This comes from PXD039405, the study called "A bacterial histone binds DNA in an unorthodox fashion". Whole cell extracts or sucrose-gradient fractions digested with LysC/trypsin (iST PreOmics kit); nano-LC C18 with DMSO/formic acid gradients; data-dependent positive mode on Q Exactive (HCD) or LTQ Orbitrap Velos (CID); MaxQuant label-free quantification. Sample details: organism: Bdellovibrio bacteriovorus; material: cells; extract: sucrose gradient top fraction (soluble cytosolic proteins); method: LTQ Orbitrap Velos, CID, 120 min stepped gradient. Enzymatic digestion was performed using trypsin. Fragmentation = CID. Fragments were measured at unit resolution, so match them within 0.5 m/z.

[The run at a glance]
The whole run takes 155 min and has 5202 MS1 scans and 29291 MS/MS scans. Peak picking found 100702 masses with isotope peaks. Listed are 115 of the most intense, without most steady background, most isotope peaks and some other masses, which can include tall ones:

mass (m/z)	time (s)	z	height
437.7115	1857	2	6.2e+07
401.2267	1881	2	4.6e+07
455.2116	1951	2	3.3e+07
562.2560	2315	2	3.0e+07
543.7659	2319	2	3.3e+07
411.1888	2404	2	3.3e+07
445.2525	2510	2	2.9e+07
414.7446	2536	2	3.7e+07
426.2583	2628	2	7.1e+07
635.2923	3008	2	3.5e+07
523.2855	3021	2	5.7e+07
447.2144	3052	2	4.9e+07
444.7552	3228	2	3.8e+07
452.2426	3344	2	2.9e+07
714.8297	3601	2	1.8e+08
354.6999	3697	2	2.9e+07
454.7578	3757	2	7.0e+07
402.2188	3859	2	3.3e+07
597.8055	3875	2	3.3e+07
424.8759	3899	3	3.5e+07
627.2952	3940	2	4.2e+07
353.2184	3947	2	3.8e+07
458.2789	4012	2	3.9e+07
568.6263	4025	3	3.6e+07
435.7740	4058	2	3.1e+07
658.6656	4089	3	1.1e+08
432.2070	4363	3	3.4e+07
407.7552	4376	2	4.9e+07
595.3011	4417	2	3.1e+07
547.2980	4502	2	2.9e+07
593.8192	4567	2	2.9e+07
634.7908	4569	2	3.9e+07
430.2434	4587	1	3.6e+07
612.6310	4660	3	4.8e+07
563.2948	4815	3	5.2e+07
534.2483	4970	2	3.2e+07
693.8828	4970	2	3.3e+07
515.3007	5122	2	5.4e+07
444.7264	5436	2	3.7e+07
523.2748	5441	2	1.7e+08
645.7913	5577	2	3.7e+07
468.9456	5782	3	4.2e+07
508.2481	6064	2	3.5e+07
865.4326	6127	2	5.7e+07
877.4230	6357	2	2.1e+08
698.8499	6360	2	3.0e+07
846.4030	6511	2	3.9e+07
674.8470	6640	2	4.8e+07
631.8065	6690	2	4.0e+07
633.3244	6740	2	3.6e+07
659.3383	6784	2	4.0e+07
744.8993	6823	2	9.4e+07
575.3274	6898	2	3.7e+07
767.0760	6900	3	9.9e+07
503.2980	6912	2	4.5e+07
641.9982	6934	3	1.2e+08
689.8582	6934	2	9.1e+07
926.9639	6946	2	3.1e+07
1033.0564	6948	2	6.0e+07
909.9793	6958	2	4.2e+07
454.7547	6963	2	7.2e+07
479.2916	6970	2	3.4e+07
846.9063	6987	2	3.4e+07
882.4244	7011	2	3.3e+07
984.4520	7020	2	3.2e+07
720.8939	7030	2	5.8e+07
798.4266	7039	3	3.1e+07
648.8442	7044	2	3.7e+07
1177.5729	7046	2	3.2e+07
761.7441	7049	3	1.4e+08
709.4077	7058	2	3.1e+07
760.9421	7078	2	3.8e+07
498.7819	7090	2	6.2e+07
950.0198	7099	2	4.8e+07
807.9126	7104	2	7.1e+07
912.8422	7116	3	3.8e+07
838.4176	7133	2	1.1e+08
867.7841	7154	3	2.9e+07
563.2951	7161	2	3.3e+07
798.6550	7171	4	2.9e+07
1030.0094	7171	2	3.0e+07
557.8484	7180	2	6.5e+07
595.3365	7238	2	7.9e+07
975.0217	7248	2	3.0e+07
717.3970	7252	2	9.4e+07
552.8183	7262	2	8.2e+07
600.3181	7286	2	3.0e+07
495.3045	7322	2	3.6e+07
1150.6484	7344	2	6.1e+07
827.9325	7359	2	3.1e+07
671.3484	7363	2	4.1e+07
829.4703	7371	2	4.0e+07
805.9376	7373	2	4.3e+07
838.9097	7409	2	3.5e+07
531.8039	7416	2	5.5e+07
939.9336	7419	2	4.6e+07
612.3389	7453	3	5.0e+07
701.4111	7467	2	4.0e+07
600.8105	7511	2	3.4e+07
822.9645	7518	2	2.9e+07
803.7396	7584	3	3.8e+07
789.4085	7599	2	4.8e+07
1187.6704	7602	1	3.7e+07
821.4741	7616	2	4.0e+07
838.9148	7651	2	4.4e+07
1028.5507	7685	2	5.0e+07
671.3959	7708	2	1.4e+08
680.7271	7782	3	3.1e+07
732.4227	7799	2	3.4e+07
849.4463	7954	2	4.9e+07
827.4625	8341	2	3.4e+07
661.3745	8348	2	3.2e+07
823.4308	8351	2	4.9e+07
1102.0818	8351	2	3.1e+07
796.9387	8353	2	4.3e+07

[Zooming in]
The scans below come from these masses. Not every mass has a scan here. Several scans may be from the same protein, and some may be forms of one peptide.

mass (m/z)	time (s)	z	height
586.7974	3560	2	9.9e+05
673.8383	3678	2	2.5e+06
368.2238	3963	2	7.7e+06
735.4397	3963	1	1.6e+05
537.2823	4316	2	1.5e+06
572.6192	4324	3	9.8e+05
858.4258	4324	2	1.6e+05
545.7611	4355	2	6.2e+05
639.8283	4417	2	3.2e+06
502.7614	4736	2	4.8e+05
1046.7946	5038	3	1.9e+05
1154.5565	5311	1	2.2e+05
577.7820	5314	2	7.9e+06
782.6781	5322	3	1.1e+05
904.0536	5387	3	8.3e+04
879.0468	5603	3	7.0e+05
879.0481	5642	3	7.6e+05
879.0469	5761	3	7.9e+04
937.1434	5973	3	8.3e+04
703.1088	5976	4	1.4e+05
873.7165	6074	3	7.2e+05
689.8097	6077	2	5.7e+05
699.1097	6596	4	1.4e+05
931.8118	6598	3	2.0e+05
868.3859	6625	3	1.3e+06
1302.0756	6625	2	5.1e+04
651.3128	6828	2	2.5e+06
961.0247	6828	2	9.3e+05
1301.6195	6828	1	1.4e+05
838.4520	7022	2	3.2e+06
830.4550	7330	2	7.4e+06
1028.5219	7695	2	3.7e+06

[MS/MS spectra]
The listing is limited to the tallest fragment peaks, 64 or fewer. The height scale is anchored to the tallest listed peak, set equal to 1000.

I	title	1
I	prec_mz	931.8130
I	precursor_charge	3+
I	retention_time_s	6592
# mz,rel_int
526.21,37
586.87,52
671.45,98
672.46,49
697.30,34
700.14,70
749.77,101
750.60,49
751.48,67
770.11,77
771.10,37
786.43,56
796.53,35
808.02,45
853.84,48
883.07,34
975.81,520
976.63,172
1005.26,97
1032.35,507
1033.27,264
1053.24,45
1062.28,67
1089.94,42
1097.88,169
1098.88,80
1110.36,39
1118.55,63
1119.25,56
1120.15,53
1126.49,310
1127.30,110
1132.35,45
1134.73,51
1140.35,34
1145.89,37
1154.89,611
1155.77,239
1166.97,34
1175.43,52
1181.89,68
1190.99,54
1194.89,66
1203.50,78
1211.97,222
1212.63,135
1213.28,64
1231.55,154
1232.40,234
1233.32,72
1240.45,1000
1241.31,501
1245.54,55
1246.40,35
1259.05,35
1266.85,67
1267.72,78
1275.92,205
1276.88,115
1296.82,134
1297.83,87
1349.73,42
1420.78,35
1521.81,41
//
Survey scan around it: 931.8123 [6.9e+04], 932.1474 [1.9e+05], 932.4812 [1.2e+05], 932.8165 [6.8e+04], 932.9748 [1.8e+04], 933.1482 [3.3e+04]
Fragment annotation: y7 = 671.45 | y8 +D = 786.43 | y11++ +RDD = 586.87 | y13++ +LI = 700.14 | y14++ +V = 749.77 | y18++ = 975.81 | y19++ +L = 1032.35 | y20++ +M = 1097.88 | y21++ +G = 1126.49 | y22++ +G = 1154.89 | y23++ +N = 1211.97 | y25++ +LG = 1296.82 | b20++ = 1062.28 | b25++ = 1275.92 | b6-NH3 = 526.21 | y24++ or b24++ = 1240.45 | y7 13C = 672.46
Candidates: {"NSLGNGGMLSVHEVLIRDDDSAVVAPK": "99%"}

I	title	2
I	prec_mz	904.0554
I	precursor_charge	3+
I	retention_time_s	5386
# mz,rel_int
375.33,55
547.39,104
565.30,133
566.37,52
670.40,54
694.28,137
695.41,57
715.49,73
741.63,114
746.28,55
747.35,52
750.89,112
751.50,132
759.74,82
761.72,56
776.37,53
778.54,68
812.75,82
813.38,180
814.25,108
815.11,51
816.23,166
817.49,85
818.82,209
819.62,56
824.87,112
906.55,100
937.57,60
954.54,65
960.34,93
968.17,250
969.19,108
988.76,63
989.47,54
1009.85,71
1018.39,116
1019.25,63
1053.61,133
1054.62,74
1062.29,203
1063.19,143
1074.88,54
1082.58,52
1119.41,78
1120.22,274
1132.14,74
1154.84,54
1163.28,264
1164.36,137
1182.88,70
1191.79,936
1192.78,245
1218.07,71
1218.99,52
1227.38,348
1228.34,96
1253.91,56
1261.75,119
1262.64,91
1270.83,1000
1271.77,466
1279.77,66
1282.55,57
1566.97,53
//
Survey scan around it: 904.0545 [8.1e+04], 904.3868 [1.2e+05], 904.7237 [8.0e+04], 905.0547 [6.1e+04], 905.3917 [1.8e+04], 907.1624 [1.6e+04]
Fragment annotation: y3 +NNK = 375.33 | y5 +GD = 547.39 | y6 +M[+15.9949] = 694.28 | y17++ = 968.17 | y18++ +T = 1018.39 | y19++ +S = 1062.29 | y20++ +D = 1119.41 | y21++ +S = 1163.28 | y22++ +G = 1191.79 | y23++ +A = 1227.38 | y24++ +S = 1270.83 | b9 = 776.37 | b21++ = 1082.58 | b25++ = 1282.55 | y23-H2O++ = 1218.07 | y24-H2O++ = 1261.75 | b17-H2O++ or y23+++ = 818.82 | y6 13C = 695.41
Candidates: {"AVSAGSDSTCFVLETGEMKCM[+15.9949]GDNNK": "65%", "AVSAGSDSTCFVLETGEM[+15.9949]KCMGDNNK": "20%"}
The peaks do not settle the modification site.

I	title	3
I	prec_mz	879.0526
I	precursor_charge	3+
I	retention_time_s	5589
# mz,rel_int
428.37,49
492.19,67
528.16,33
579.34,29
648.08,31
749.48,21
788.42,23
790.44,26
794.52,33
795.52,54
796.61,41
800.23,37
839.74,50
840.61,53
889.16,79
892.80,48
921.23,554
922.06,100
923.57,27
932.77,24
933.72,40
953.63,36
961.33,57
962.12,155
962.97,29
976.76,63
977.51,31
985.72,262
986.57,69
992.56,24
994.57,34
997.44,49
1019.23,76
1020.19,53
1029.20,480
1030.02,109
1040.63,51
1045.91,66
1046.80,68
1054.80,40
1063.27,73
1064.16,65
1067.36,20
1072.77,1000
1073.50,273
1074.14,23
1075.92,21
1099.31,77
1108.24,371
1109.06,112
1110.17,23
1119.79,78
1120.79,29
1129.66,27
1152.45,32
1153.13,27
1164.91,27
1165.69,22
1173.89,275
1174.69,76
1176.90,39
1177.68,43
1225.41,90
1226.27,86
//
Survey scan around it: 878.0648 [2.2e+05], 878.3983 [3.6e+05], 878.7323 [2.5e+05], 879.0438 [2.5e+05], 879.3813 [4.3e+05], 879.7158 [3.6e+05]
Fragment annotation: y7 = 794.52 | y8 +E = 923.57 | y9 +A = 994.57 | y14++ = 790.44 | y18++ = 985.72 | y19++ +S = 1029.20 | y20++ +S = 1072.77 | y21++ +A = 1108.24 | y22++ +M = 1173.89 | b5 = 492.19 | b6 +S = 579.34 | y17++ or b18++ = 921.23
Candidates: {"AAM[+15.9949]MASSEGGM[+15.9949]DIEEVAEHNPDAIK": "80%", "AAMM[+15.9949]ASSEGGM[+15.9949]DIEEVAEHNPDAIK": "15%"}
The peaks do not settle the modification site.

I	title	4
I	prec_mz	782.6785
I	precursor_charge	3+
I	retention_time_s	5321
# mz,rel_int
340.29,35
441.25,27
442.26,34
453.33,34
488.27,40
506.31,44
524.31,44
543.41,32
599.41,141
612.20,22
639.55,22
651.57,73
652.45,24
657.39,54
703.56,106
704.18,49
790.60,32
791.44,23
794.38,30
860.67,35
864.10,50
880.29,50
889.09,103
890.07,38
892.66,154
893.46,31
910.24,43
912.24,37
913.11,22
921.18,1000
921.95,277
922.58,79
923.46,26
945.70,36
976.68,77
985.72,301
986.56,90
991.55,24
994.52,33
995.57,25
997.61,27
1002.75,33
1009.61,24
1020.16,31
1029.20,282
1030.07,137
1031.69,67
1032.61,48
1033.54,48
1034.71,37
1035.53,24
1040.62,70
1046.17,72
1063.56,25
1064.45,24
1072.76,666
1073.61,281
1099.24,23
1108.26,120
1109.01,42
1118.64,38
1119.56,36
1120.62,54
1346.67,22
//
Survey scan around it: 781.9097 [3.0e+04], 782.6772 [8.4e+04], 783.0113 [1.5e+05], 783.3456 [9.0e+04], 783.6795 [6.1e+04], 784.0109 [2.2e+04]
Fragment annotation: y5 = 543.41 | y6 +N = 657.39 | y7 +H = 794.38 | y9 +AE = 994.52 | y14++ = 790.60 | y16++ +GM[+15.9949] = 892.66 | y17++ +G = 921.18 | y18++ +E = 985.72 | y19++ +S = 1029.20 | y20++ +S = 1072.76 | y21++ +A = 1108.26 | b5 = 506.31 | b5-H2O = 488.27 | b14-H2O++ = 703.56
Candidates: {"MASSEGGM[+15.9949]DIEEVAEHNPDAIK": "99%"}

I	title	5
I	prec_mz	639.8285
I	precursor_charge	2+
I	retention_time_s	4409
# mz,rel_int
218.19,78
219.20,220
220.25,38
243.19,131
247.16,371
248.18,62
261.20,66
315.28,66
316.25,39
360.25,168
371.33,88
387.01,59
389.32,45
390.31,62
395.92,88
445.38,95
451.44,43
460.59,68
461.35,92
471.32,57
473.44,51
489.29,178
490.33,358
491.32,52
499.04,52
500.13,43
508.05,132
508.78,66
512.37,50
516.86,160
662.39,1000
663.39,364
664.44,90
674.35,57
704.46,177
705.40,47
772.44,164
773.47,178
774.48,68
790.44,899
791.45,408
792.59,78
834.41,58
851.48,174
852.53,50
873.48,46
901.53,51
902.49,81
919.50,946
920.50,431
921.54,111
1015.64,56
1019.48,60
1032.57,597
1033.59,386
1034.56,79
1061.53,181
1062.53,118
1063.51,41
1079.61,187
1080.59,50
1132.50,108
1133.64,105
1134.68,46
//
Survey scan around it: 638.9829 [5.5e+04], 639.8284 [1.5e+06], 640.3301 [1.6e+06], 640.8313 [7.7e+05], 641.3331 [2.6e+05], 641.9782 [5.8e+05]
Fragment annotation: y2 +AK = 218.19 | y4 +NI = 445.38 | y6 +GC[+57.0215] = 662.39 | y7 +Q = 790.44 | y7++ = 395.92 | y8 +E = 919.50 | y9 +I = 1032.57 | y9++ = 516.86 | b2 +VF = 247.16 | b3 +I = 360.25 | b4 +E = 489.29 | b6 +QG = 674.35 | b7 +C[+57.0215] = 834.41 | b9 +NI = 1061.53 | b10 +A = 1132.50 | y7-H2O = 772.44 | y7-NH3 = 773.47 | y8-H2O = 901.53 | y8-NH3 = 902.49 | b4-H2O = 471.32 | a2 = 219.20 | a4 = 461.35 | y6 13C = 663.39 | y7-NH3 13C = 774.48 | y7 13C = 791.45 | y8 13C = 920.50 | y9 13C = 1033.59 | b9 13C = 1062.53
Candidates: {"VFIEQGC[+57.0215]NIAK": "99%"}

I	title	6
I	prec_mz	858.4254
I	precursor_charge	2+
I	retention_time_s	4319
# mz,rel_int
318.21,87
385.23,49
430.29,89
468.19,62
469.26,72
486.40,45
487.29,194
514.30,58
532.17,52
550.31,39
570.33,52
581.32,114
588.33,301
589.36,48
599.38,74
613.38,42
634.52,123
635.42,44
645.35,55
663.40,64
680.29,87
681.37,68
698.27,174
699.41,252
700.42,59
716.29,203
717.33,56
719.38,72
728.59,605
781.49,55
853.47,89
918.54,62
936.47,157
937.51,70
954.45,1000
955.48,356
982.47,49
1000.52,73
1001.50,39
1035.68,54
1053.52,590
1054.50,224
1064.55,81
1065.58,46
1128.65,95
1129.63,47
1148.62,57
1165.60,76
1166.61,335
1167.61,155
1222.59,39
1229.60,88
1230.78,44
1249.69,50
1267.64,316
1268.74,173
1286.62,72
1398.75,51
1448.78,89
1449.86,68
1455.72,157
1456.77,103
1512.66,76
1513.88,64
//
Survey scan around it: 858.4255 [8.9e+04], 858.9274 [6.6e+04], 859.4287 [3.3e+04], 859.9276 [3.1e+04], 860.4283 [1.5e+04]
Fragment annotation: y4 = 430.29 | y5 +G = 487.29 | y6 +T = 588.33 | y7 +Q = 716.29 | y8 +H = 853.47 | y9 +T = 954.45 | y10 +V = 1053.52 | y11 +L = 1166.61 | y12 +T = 1267.64 | y12++ = 634.52 | y13 +M = 1398.75 | y14 +G = 1455.72 | y14++ = 728.59 | b3 +M[+15.9949]IG = 318.21 | b5 +MT = 550.31 | b6 +L = 663.40 | b9 +VTH = 1000.52 | b10 +Q = 1128.65 | b11 +T = 1229.60 | b12 +G = 1286.62 | b14 +PE = 1512.66 | y5-H2O = 469.26 | y6-H2O = 570.33 | y7-H2O = 698.27 | y7-NH3 = 699.41 | y9-H2O = 936.47 | y11-H2O = 1148.62 | y12-H2O = 1249.69 | y14-H2O++ = 719.38 | b5-H2O = 532.17 | b6-H2O = 645.35 | b9-H2O = 982.47 | y6 13C = 589.36 | y7-NH3 13C = 700.42 | y7 13C = 717.33 | y9 13C = 955.48 | b9 13C = 1001.50 | y10 13C = 1054.50 | b10 13C = 1129.63 | y11 13C = 1167.61 | b11 13C = 1230.78 | y12 13C = 1268.74 | y14 13C = 1456.77
Candidates: {"M[+15.9949]IGMTLVTHQTGPEGK": "99%"}

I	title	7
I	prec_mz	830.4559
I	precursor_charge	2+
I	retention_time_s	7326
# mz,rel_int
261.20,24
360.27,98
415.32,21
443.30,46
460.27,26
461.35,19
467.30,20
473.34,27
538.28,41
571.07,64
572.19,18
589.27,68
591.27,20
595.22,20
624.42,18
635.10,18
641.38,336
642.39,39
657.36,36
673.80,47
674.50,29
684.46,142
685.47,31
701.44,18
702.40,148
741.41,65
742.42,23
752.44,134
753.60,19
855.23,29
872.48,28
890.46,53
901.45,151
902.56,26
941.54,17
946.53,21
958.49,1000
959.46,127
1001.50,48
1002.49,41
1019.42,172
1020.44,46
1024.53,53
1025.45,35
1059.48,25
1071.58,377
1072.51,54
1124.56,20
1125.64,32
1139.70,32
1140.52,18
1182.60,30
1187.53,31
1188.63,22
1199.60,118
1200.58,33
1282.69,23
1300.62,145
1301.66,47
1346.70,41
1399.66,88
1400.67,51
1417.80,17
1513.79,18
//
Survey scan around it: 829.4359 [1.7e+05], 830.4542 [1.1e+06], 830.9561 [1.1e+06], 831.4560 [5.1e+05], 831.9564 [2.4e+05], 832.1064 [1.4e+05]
Fragment annotation: y2 +NK = 261.20 | y3 +V = 360.27 | y4 +I = 473.34 | y8 = 901.45 | y9 +G = 958.49 | y10 +I = 1071.58 | y11 +K = 1199.60 | y12 +F = 1346.70 | y12++ = 673.80 | y13 +A = 1417.80 | b5 = 589.27 | b6 +I = 702.40 | b8 +GM = 890.46 | b11 +APE = 1187.53 | b12 +I = 1300.62 | b13 +V = 1399.66 | y7-H2O = 752.44 | y11-NH3 = 1182.60 | b4-H2O = 443.30 | b6-H2O = 684.46 | b7-H2O = 741.41 | b8-H2O = 872.48 | b12-H2O = 1282.69 | y7-H2O 13C = 753.60 | y8 13C = 902.56 | y9 13C = 959.46 | y10 13C = 1072.51 | b11 13C = 1188.63 | y11 13C = 1200.58 | b12 13C = 1301.66
Candidates: {"ELAFKIGMAPEIVNK": "90%"}

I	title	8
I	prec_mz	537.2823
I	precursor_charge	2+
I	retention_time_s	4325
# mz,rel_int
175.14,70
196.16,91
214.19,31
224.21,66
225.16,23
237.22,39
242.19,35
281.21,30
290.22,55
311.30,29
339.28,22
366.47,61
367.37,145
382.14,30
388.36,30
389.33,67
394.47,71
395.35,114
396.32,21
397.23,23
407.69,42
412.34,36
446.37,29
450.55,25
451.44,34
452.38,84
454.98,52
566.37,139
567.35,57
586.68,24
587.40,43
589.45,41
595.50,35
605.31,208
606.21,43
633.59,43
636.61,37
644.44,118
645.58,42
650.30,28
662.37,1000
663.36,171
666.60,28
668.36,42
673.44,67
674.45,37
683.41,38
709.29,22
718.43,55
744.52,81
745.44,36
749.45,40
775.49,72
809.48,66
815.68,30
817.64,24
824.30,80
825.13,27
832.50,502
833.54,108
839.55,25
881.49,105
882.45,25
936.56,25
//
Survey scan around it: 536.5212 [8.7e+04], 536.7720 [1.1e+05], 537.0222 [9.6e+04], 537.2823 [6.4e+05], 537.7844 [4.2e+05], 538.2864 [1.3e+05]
Fragment annotation: y1 +R = 175.14 | y2 +D = 290.22 | y3 +V = 389.33 | y5 +DT = 605.31 | y6 +G = 662.37 | y7 +L = 775.49 | y8 +G = 832.50 | b2 +QL = 242.19 | b4 +GL = 412.34 | y5-H2O = 587.40 | y6-H2O = 644.44 | b2-H2O = 224.21 | b3-H2O = 281.21 | b4-NH3 = 395.35 | b5-NH3 = 452.38 | b6-H2O = 566.37 | b7-NH3 = 668.36 | b9-H2O = 881.49 | a2 = 214.19 | b4-NH3 13C = 396.32 | y5 13C = 606.21 | y6-H2O 13C = 645.58 | y6 13C = 663.36 | y8 13C = 833.54
Candidates: {"QLGLGDTVDR": "99%"}

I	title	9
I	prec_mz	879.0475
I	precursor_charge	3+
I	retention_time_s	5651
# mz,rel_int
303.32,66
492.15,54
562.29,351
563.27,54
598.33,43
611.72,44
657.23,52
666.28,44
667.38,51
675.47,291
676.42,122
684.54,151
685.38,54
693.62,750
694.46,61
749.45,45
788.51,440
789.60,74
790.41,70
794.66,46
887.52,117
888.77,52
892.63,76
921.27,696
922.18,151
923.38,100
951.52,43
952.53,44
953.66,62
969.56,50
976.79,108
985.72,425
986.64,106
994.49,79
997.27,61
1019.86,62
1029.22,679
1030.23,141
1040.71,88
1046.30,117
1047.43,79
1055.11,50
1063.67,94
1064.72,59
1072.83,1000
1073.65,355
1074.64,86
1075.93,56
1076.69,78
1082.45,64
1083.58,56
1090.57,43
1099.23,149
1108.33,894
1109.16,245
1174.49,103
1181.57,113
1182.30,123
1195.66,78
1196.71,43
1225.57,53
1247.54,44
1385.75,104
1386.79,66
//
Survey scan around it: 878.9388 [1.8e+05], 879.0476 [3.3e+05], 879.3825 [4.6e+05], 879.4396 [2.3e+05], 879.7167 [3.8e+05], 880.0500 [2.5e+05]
Relative to scan 4, this peptide measures about 289.11 Da heavier. Recurring here: scan 4's y6, y9, y16++, y18++, y19++, y20++ and y21++.
Fragment annotation: y6 = 657.23 | y9 +AEH = 994.49 | y16++ = 892.63 | y18++ +EG = 985.72 | y19++ +S = 1029.22 | y20++ +S = 1072.83 | y21++ +A = 1108.33 | y22++ +M[+15.9949] = 1181.57 | y22+++ = 788.51 | b5 = 492.15 | b7 +SS = 666.28 | y20-H2O++ = 1063.67 | y21-H2O++ = 1099.23 | y17++ or b18++ = 921.27 | y18-H2O++ or y18-NH3++ = 976.79
Candidates: {"AAMM[+15.9949]ASSEGGM[+15.9949]DIEEVAEHNPDAIK": "70%", "AAM[+15.9949]MASSEGGM[+15.9949]DIEEVAEHNPDAIK": "25%"}
The peaks do not settle the modification site.

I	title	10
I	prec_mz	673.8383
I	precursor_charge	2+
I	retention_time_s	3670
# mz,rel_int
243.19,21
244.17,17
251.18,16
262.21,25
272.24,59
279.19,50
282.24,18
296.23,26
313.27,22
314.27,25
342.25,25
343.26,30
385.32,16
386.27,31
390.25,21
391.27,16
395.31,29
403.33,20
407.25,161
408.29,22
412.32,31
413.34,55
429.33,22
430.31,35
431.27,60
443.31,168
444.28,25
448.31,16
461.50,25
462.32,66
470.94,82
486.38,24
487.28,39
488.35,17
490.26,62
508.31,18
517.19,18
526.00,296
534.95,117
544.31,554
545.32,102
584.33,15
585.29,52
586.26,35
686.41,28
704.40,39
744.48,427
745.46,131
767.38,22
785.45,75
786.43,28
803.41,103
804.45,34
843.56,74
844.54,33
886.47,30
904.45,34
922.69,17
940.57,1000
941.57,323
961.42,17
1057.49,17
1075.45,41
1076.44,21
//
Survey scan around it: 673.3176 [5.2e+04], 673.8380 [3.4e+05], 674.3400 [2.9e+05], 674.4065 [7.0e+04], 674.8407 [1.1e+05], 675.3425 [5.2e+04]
Fragment annotation: y2 +PR = 272.24 | y3 +N = 386.27 | y4 +G = 443.31 | y5 +T = 544.31 | y7 +TV = 744.48 | y8 +V = 843.56 | y9 +P = 940.57 | y9++ = 470.94 | y10++ +Q = 534.95 | b2 +YD = 279.19 | b3 +Q = 407.25 | b6 +PVT = 704.40 | b7 +V = 803.41 | b8 +T = 904.45 | b10 +GN = 1075.45 | y10-H2O++ = 526.00 | b3-NH3 = 390.25 | b4-H2O = 486.38 | b4-NH3 = 487.28 | b5-H2O = 585.29 | b6-H2O = 686.41 | b7-H2O = 785.45 | b8-H2O = 886.47 | a2 = 251.18 | b3 13C = 408.29 | y4 13C = 444.28 | b4-NH3 13C = 488.35 | y5 13C = 545.32 | y7 13C = 745.46 | b7 13C = 804.45 | y8 13C = 844.54 | y9 13C = 941.57 | b10 13C = 1076.44
Candidates: {"YDQPVTVTGNPR": "99%"}

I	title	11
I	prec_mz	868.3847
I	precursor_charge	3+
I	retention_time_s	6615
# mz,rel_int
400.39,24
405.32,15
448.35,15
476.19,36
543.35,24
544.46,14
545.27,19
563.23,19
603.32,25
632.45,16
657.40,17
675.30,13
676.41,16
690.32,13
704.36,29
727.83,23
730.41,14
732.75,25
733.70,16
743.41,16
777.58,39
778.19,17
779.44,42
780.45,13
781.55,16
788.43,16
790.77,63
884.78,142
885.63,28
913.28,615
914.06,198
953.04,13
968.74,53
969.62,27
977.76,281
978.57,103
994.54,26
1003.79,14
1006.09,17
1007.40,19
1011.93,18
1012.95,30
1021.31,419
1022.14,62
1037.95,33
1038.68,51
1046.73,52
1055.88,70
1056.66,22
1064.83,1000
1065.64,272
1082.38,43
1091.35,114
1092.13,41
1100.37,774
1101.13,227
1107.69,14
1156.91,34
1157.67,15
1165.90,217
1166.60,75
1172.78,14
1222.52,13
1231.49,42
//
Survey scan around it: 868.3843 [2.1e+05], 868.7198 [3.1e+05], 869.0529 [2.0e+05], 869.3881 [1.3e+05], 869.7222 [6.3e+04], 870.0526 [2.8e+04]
Compared with scan 4, the neutral mass is about 257.12 Da heavier. Recurring here: scan 4's y5 and y9. Shifted by that mass, divided by the ion's charge: scan 4's y16++ to 1021.31 (y19++ here).
Fragment annotation: y5 = 543.35 | y9 = 994.54 | y16++ = 884.78 | y17++ +G = 913.28 | y18++ +E = 977.76 | y19++ +S = 1021.31 | y20++ +S = 1064.83 | y21++ +A = 1100.37 | y22++ +M = 1165.90 | b5 = 476.19 | b8 +SSE = 779.44 | y21-H2O++ or y21-NH3++ = 1091.35 | b8 13C = 780.45
Candidates: {"AAMMASSEGGMDIEEVAEHNPDAIK": "99%"}

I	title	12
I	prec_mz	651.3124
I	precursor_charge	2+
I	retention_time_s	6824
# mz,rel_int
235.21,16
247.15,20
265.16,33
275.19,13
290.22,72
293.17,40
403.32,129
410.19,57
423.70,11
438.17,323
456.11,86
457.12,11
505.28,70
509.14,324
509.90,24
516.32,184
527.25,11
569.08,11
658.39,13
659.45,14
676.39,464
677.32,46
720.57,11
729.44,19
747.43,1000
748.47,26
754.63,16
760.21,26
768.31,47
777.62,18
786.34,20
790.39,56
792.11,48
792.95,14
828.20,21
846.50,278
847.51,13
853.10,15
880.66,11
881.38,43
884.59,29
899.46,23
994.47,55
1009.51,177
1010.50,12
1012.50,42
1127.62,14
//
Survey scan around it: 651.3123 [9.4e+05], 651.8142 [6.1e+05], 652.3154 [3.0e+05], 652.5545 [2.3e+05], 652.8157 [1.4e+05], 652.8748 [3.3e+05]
Fragment annotation: y2 +DR = 290.22 | y3 +I = 403.32 | y4 +L = 516.32 | y5 +C[+57.0215] = 676.39 | y6 +A = 747.43 | y7 +V = 846.50 | y8 +Y = 1009.51 | y8++ = 505.28 | b2 +EY = 293.17 | b3 +Y = 456.11 | b6 +VAC[+57.0215] = 786.34 | b7 +L = 899.46 | b8 +I = 1012.50 | b2-H2O = 275.19 | b3-H2O = 438.17 | b6-H2O = 768.31 | b7-H2O = 881.38 | b8-H2O = 994.47 | a2 = 265.16 | b3 13C = 457.12 | y5 13C = 677.32 | y6 13C = 748.47 | y7 13C = 847.51 | y8 13C = 1010.50
Candidates: {"EYYVAC[+57.0215]LIDR": "99%"}

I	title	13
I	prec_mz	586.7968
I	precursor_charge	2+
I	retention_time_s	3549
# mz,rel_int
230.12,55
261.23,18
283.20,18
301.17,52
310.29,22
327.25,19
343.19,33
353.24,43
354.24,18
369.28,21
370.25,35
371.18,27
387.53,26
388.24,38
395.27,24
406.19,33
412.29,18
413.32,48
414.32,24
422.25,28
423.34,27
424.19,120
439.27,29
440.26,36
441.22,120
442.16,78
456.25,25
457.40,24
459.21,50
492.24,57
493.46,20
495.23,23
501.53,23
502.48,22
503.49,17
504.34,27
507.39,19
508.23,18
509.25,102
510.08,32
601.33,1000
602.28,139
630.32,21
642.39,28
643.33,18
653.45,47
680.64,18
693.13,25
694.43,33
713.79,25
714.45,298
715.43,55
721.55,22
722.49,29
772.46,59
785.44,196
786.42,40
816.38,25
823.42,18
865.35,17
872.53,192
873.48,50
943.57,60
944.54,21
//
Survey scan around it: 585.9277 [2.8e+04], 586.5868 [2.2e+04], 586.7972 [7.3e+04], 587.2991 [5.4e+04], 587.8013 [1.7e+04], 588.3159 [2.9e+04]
Fragment annotation: y3 +GGK = 261.23 | y6 +GSV = 504.34 | y7 +P = 601.33 | y8 +L = 714.45 | y9 +A = 785.44 | y10 +S = 872.53 | y11 +A = 943.57 | b2 +DN = 230.12 | b3 +A = 301.17 | b4 +S = 388.24 | b5 +A = 459.21 | y4-NH3 = 343.19 | b4-H2O = 370.25 | b5-H2O = 441.22 | y7 13C = 602.28 | y8 13C = 715.43 | y9 13C = 786.42 | y10 13C = 873.48 | y11 13C = 944.54
Candidates: {"DNASALPGSVGGK": "99%"}

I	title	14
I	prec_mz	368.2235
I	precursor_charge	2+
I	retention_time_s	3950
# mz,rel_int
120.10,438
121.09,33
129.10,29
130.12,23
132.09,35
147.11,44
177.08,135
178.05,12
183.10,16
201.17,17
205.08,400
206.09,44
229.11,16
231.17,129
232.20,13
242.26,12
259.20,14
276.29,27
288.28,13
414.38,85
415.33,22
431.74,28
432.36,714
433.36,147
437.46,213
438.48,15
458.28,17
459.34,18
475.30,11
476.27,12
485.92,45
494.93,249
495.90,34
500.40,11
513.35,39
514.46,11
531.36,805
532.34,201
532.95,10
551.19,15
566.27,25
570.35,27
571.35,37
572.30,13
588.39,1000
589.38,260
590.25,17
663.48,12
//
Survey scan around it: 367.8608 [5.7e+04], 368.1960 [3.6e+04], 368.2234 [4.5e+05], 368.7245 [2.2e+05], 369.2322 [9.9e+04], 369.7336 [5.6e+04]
Fragment annotation: y1 +K = 147.11 | y4 +ATL = 432.36 | y5 +V = 531.36 | y6 +G = 588.39 | b2 +FG = 205.08 | b6 = 589.38 | y1-H2O = 129.10 | y5-H2O = 513.35 | y6-H2O = 570.35 | a2 = 177.08 | a3 = 276.29 | y4 13C = 433.36 | y5-H2O 13C = 514.46 | y5 13C = 532.34 | b6 13C = 590.25
Candidates: {"FGVATLK": "99%"}

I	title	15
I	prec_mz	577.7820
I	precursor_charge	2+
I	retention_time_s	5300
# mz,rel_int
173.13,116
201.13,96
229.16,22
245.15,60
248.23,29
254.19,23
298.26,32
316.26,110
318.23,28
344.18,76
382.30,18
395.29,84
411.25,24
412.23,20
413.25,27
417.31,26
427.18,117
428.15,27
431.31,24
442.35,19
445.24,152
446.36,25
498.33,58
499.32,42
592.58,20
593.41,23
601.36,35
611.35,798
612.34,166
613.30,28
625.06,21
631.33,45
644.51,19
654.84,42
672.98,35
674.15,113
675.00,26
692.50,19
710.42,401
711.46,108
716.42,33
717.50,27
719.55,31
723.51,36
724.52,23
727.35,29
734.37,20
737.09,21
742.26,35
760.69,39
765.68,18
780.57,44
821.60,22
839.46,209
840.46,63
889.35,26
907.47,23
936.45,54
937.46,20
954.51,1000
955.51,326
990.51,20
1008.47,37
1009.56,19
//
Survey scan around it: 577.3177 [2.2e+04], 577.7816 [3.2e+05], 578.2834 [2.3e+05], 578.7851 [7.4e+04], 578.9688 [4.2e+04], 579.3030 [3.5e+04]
Fragment annotation: y2 +TK = 248.23 | y3 +F = 395.29 | y5 +SE = 611.35 | y6 +V = 710.42 | y7 +E = 839.46 | y8 +D = 954.51 | b2 +SL = 201.13 | b3 +D = 316.26 | b4 +E = 445.24 | b6 +VS = 631.33 | b8 +EF = 907.47 | b9 +T = 1008.47 | y5-H2O = 593.41 | y8-H2O = 936.45 | b3-H2O = 298.26 | b4-H2O = 427.18 | b8-H2O = 889.35 | b9-H2O = 990.51 | a2 = 173.13 | a4 = 417.31 | b4-H2O 13C = 428.15 | b4 13C = 446.36 | y5 13C = 612.34 | y6 13C = 711.46 | y7 13C = 840.46 | y8 13C = 955.51 | b9 13C = 1009.56
Candidates: {"SLDEVSEFTK": "99%"}

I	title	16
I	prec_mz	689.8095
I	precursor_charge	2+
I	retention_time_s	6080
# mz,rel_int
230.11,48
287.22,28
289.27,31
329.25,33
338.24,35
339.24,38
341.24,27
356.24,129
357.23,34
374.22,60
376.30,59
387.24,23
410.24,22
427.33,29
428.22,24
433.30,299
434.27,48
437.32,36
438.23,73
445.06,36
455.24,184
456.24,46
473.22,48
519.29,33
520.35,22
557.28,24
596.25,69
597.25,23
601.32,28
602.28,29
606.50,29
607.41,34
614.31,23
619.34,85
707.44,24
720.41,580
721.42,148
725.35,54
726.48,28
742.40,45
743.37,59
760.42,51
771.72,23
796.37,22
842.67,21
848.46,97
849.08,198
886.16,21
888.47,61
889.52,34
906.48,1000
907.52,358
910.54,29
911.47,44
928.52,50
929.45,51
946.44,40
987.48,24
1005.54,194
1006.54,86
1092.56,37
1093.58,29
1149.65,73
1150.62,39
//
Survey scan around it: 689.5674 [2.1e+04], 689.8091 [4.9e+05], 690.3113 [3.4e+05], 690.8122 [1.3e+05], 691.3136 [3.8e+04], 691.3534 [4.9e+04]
Fragment annotation: y3 +GGR = 289.27 | y4 +S = 376.30 | y5 +G = 433.30 | y6 +W = 619.34 | y7 +T = 720.41 | y8 +W = 906.48 | y9 +V = 1005.54 | y10 +S = 1092.56 | y11 +G = 1149.65 | b2 +ND = 230.11 | b3 +G = 287.22 | b4 +S = 374.22 | b5 +V = 473.22 | b7 +WT = 760.42 | b8 +W = 946.44 | y6-H2O = 601.32 | y6-NH3 = 602.28 | y8-H2O = 888.47 | y9-H2O = 987.48 | b4-H2O = 356.24 | b5-H2O = 455.24 | b7-H2O = 742.40 | b7-NH3 = 743.37 | b8-H2O = 928.52 | b8-NH3 = 929.45 | y5 13C = 434.27 | y7 13C = 721.42 | y8 13C = 907.52 | y9 13C = 1006.54 | y10 13C = 1093.58 | y11 13C = 1150.62
Candidates: {"NDGSVWTWGSGGR": "99%"}

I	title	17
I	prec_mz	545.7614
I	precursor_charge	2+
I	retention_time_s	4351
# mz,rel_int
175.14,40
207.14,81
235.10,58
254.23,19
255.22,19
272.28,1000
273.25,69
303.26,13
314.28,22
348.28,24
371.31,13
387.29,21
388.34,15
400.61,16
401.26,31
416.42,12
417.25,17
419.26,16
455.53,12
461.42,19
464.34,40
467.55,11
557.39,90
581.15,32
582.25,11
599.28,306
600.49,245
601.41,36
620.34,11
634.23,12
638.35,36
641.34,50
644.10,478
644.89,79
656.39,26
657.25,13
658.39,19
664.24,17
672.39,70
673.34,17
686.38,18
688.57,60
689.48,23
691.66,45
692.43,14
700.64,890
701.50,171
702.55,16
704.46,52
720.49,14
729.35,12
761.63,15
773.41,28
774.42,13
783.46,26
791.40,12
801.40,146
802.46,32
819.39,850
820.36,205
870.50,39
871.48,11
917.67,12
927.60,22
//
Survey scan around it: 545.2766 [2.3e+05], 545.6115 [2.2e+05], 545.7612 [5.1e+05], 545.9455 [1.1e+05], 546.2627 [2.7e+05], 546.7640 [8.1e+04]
Fragment annotation: y1 +R = 175.14 | y2 +P = 272.28 | y3 +D = 387.29 | y5 +GL = 557.39 | y6 +D = 672.39 | y7 +T = 773.41 | y8 +P = 870.50 | y9 +G = 927.60 | y9++ = 464.34 | b7 = 704.46 | b8 +D = 819.39 | b4-H2O = 401.26 | b8-H2O = 801.40 | y6 13C = 673.34 | y7 13C = 774.42 | b8-H2O 13C = 802.46 | b8 13C = 820.36 | y8 13C = 871.48
Candidates: {"YGPTDGLDPR": "99%"}

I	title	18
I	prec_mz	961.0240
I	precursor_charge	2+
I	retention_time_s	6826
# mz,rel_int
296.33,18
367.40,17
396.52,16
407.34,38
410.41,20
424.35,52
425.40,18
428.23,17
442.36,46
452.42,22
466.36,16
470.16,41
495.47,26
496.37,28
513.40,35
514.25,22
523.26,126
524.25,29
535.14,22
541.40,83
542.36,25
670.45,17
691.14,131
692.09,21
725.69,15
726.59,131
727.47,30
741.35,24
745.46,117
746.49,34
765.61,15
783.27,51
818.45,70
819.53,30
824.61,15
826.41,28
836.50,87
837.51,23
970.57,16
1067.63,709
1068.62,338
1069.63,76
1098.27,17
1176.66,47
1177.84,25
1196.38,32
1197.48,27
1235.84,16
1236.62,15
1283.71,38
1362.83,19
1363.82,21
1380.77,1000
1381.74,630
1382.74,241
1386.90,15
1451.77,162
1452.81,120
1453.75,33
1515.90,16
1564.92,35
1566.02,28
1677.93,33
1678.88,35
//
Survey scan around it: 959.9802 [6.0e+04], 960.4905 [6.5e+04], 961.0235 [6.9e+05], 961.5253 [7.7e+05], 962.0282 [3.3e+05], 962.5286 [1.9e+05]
Fragment annotation: y3 +YPK = 407.34 | y6 +PLQ = 745.46 | y10 = 1067.63 | y12 +SE = 1283.71 | y13 +P = 1380.77 | y13++ = 691.14 | y14 +A = 1451.77 | y14++ = 726.59 | y15 +L = 1564.92 | b6 = 541.40 | b13 = 1176.66 | b15 +PL = 1386.90 | y13-NH3 = 1363.82 | b5-H2O = 452.42 | b6-H2O = 523.26 | b9-H2O = 836.50 | a5 = 442.36 | a6 = 513.40 | b6-H2O 13C = 524.25 | b6 13C = 542.36 | y6 13C = 746.49 | y10 13C = 1068.62 | b13 13C = 1177.84 | y13 13C = 1381.74 | y14 13C = 1452.81 | y15 13C = 1566.02
Candidates: {"VGSILAPSEPGPAPLQYPK": "99%"}

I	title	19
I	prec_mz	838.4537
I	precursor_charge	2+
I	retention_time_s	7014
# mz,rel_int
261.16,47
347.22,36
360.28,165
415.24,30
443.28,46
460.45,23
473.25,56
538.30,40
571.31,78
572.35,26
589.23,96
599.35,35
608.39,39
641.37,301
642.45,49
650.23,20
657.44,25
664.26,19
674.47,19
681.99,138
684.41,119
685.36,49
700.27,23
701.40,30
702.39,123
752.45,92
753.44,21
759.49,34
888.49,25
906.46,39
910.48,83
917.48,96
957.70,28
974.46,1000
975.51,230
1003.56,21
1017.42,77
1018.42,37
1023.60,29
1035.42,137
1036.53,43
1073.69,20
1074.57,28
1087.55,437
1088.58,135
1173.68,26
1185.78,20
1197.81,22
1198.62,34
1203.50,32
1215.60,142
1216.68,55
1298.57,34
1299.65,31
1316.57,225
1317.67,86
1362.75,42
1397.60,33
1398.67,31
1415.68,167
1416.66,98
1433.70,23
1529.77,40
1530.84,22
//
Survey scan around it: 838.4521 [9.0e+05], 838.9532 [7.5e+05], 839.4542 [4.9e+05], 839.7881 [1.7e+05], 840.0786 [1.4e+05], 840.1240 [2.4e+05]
Against scan 7, the neutral mass is about 16.00 Da heavier. Recurring here: that scan's b5, b6, y2, y3 and y4. Moved by the same mass: that scan's b8 to 906.46, b11 to 1203.50, b12 to 1316.57, b13 to 1415.68, y8 to 917.48.
Fragment annotation: y2 +NK = 261.16 | y3 +V = 360.28 | y4 +I = 473.25 | y8 = 917.48 | y9 +G = 974.46 | y10 +I = 1087.55 | y11 +K = 1215.60 | y11++ = 608.39 | y12 +F = 1362.75 | y12++ = 681.99 | y13 +A = 1433.70 | b5 = 589.23 | b6 +I = 702.39 | b7 +G = 759.49 | b8 +M[+15.9949] = 906.46 | b10 +AP = 1074.57 | b11 +E = 1203.50 | b12 +I = 1316.57 | b13 +V = 1415.68 | y7-H2O = 752.45 | y11-NH3 = 1198.62 | b4-H2O = 443.28 | b5-H2O = 571.31 | b6-H2O = 684.41 | b8-H2O = 888.49 | b12-H2O = 1298.57 | a6 = 674.47 | y9 13C = 975.51 | y10 13C = 1088.58 | y11 13C = 1216.68 | b12 13C = 1317.67 | b13 13C = 1416.66
Candidates: {"ELAFKIGM[+15.9949]APEIVNK": "98%"}

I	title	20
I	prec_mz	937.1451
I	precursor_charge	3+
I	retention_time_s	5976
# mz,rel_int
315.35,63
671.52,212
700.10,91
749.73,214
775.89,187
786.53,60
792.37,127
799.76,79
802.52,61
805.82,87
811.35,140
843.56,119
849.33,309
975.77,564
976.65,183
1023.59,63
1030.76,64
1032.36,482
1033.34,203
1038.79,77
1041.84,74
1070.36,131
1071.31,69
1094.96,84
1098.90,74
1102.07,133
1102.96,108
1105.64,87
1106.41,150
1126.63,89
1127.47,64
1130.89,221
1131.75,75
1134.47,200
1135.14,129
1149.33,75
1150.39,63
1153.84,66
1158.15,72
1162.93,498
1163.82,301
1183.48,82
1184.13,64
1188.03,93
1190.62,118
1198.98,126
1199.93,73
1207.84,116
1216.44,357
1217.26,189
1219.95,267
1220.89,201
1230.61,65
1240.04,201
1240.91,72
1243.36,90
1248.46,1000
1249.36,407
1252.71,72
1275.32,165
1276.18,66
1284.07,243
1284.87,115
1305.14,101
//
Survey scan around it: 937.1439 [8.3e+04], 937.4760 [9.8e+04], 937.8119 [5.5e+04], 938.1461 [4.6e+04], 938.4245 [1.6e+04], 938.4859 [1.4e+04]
Relative to scan 1, the neutral mass is about 16.00 Da heavier. Shared peaks include scan 1's y7, y8, y13++, y14++, y18++ and y19++. Moved by the same mass, divided by the ion's charge: that scan's b20++ to 1070.36, b25++ to 1284.07, y20++ to 1105.64, y21++ to 1134.47, y22++ to 1162.93.
Fragment annotation: y7 = 671.52 | y8 +D = 786.53 | y13++ = 700.10 | y14++ +V = 749.73 | y18++ = 975.77 | y19++ +L = 1032.36 | y20++ +M[+15.9949] = 1105.64 | y21++ +G = 1134.47 | y22++ +G = 1162.93 | y23++ +N = 1219.95 | y25++ +LG = 1305.14 | b12 = 1183.48 | b20++ = 1070.36 | b22++ +SA = 1149.33 | b23++ +V = 1198.98 | b25++ +VA = 1284.07 | y24++ or b24++ = 1248.46
Candidates: {"NSLGNGGM[+15.9949]LSVHEVLIRDDDSAVVAPK": "99%"}

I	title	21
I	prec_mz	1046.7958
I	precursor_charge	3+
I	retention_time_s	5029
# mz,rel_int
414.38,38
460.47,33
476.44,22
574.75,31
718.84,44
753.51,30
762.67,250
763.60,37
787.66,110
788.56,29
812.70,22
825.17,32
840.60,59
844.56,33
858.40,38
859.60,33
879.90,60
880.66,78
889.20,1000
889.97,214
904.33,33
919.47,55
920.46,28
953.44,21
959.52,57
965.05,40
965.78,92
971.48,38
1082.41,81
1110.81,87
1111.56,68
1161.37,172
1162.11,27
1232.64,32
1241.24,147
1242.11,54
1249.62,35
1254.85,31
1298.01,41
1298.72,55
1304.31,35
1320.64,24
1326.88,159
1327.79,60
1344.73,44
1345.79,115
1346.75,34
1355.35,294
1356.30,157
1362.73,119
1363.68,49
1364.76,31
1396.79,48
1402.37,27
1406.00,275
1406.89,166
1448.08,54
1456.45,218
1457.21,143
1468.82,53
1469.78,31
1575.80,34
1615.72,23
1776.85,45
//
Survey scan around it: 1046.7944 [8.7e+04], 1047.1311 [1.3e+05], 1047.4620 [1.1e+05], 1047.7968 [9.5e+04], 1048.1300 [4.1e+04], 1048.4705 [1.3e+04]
Fragment annotation: y11++ = 574.75 | y13++ +QC[+57.0215] = 718.84 | y14++ +S = 762.67 | y16++ +GV = 840.60 | y17 +P = 1776.85 | y17++ = 889.20 | y21++ = 1082.41 | y23++ +TG = 1161.37 | y24++ +C[+57.0215] = 1241.24 | y25++ +N = 1298.01 | y26++ +G = 1326.88 | y27++ +G = 1355.35 | y28++ +T = 1406.00 | y29++ +T = 1456.45 | b13 = 1249.62 | b14 +I = 1362.73 | b17 +PGV = 1615.72 | b14-H2O = 1344.73 | y22++ or b23++ = 1110.81 | b14 13C = 1363.68
Candidates: {"NLTTGGNC[+57.0215]TGASDIPGVSQC[+57.0215]GGDSEVERN[+0.9840]GK": "90%"}

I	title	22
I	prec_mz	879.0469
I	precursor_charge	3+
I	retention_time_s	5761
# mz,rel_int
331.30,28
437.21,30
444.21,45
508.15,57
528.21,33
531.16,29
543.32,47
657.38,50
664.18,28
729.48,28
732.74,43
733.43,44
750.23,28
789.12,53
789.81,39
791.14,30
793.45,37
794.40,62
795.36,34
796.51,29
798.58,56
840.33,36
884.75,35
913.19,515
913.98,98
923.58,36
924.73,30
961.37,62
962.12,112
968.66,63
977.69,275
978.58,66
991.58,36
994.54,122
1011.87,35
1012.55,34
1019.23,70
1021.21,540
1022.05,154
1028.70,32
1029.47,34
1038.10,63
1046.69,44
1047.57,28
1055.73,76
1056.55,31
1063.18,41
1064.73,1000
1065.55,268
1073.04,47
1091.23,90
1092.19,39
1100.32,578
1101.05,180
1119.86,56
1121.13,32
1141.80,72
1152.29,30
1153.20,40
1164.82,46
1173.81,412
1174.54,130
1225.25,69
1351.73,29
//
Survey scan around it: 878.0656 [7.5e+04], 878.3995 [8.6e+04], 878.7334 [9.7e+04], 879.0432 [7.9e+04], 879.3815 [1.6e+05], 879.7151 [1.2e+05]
Relative to scan 11, the neutral mass is about 31.99 Da heavier. Recurring here: that scan's y5, y9, y17++, y18++, y19++, y20++ and y21++. Moved by the same mass: scan 11's b5 to 508.15.
Fragment annotation: y3 +AIK = 331.30 | y5 +PD = 543.32 | y6 +N = 657.38 | y7 +H = 794.40 | y8 +E = 923.58 | y9 +A = 994.54 | y12 +EEV = 1351.73 | y17++ = 913.19 | y18++ +E = 977.69 | y19++ +S = 1021.21 | y20++ +S = 1064.73 | y21++ +A = 1100.32 | y22++ +M[+15.9949] = 1173.81 | b4 = 437.21 | b5 +A = 508.15 | y21-H2O++ = 1091.23 | y7 13C = 795.36
Candidates: {"AAM[+15.9949]M[+15.9949]ASSEGGMDIEEVAEHNPDAIK": "99%"}

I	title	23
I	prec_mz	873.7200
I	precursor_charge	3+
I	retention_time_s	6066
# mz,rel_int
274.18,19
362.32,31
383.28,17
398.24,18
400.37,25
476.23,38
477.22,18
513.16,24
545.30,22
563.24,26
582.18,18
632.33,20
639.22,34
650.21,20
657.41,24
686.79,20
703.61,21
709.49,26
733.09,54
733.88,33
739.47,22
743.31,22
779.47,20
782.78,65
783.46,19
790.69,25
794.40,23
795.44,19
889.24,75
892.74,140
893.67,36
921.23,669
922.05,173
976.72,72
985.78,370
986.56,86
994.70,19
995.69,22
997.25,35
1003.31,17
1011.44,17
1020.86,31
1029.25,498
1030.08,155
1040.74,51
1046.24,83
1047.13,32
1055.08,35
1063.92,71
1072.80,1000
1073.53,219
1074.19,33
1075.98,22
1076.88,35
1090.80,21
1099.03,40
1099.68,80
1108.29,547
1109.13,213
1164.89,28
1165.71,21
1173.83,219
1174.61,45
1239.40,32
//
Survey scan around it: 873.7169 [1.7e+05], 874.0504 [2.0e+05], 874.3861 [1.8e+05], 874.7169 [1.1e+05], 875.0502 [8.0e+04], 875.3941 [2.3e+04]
Compared with scan 11, this peptide measures about 16.01 Da heavier. The peaks in common include scan 11's y9. Shifted by that mass, divided by the ion's charge: that scan's y16++ to 892.74, y17++ to 921.23, y18++ to 985.78, y19++ to 1029.25, y20++ to 1072.80.
Fragment annotation: y9 = 994.70 | y13++ = 733.09 | y14++ +D = 790.69 | y16++ +GM[+15.9949] = 892.74 | y17++ +G = 921.23 | y18++ +E = 985.78 | y19++ +S = 1029.25 | y20++ +S = 1072.80 | y21++ +A = 1108.29 | y22++ +M = 1173.83 | y23++ +M = 1239.40 | b11 = 1040.74
Candidates: {"AAMMASSEGGM[+15.9949]DIEEVAEHNPDAIK": "99%"}

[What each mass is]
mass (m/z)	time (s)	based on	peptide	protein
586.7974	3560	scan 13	DNASALPGSVGGK	Putative UVB-resistance protein (Q6MKB8)
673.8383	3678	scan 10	YDQPVTVTGNPR	Putative UVB-resistance protein (Q6MKB8)
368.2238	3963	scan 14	FGVATLK	sucC
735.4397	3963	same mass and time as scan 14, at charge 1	FGVATLK	sucC
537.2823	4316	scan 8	QLGLGDTVDR	Putative UVB-resistance protein (Q6MKB8)
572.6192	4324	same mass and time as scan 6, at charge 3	M[+15.9949]IGMTLVTHQTGPEGK	sucC
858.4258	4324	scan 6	M[+15.9949]IGMTLVTHQTGPEGK	sucC
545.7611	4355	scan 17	YGPTDGLDPR	Putative UVB-resistance protein (Q6MKB8)
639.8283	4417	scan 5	VFIEQGC[+57.0215]NIAK	sucC
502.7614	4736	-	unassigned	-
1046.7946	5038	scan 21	NLTTGGNC[+57.0215]TGASDIPGVSQC[+57.0215]GGDSEVERN[+0.9840]GK	Outer membrane protein beta-barrel domain-containing protein (Q6MIH7)
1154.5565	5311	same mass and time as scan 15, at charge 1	SLDEVSEFTK	sucC
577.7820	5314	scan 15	SLDEVSEFTK	sucC
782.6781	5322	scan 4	MASSEGGM[+15.9949]DIEEVAEHNPDAIK	sucC
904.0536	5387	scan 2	AVSAGSDSTCFVLETGEMKCM[+15.9949]GDNNK (site uncertain)	Putative UVB-resistance protein (Q6MKB8)
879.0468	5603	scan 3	AAM[+15.9949]MASSEGGM[+15.9949]DIEEVAEHNPDAIK (site uncertain)	sucC
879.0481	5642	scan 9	AAMM[+15.9949]ASSEGGM[+15.9949]DIEEVAEHNPDAIK (site uncertain)	sucC
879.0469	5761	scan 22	AAM[+15.9949]M[+15.9949]ASSEGGMDIEEVAEHNPDAIK	sucC
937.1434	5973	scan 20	NSLGNGGM[+15.9949]LSVHEVLIRDDDSAVVAPK	Putative UVB-resistance protein (Q6MKB8)
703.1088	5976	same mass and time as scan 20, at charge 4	NSLGNGGM[+15.9949]LSVHEVLIRDDDSAVVAPK	Putative UVB-resistance protein (Q6MKB8)
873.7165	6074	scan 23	AAMMASSEGGM[+15.9949]DIEEVAEHNPDAIK	sucC
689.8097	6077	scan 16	NDGSVWTWGSGGR	Putative UVB-resistance protein (Q6MKB8)
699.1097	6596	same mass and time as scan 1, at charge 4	NSLGNGGMLSVHEVLIRDDDSAVVAPK	Putative UVB-resistance protein (Q6MKB8)
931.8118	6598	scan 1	NSLGNGGMLSVHEVLIRDDDSAVVAPK	Putative UVB-resistance protein (Q6MKB8)
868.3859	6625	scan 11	AAMMASSEGGMDIEEVAEHNPDAIK	sucC
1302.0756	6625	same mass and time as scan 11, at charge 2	AAMMASSEGGMDIEEVAEHNPDAIK	sucC
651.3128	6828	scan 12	EYYVAC[+57.0215]LIDR	sucC
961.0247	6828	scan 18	VGSILAPSEPGPAPLQYPK	Putative UVB-resistance protein (Q6MKB8)
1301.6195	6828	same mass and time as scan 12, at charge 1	EYYVAC[+57.0215]LIDR	sucC
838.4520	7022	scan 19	ELAFKIGM[+15.9949]APEIVNK	a variant or close relative of sucC
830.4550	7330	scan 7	ELAFKIGMAPEIVNK	a variant or close relative of sucC
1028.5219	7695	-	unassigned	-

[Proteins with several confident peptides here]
- Scans 1, 2, 8, 10, 13, 16, 17, 18 and 20: 8 peptides of Putative UVB-resistance protein (Bd2486, Q6MKB8). These scans cover residues 33-51, 214-225, 392-418, 494-506, 694-706, 737-746, 962-971 and 1085-1110 of its 1128 residues.
- Scans 3, 4, 5, 6, 7, 9, 11, 12, 14, 15, 19, 22 and 23: 8 peptides of Succinate--CoA ligase [ADP-forming] subunit beta (sucC, Q6MGW1) or of its close relatives.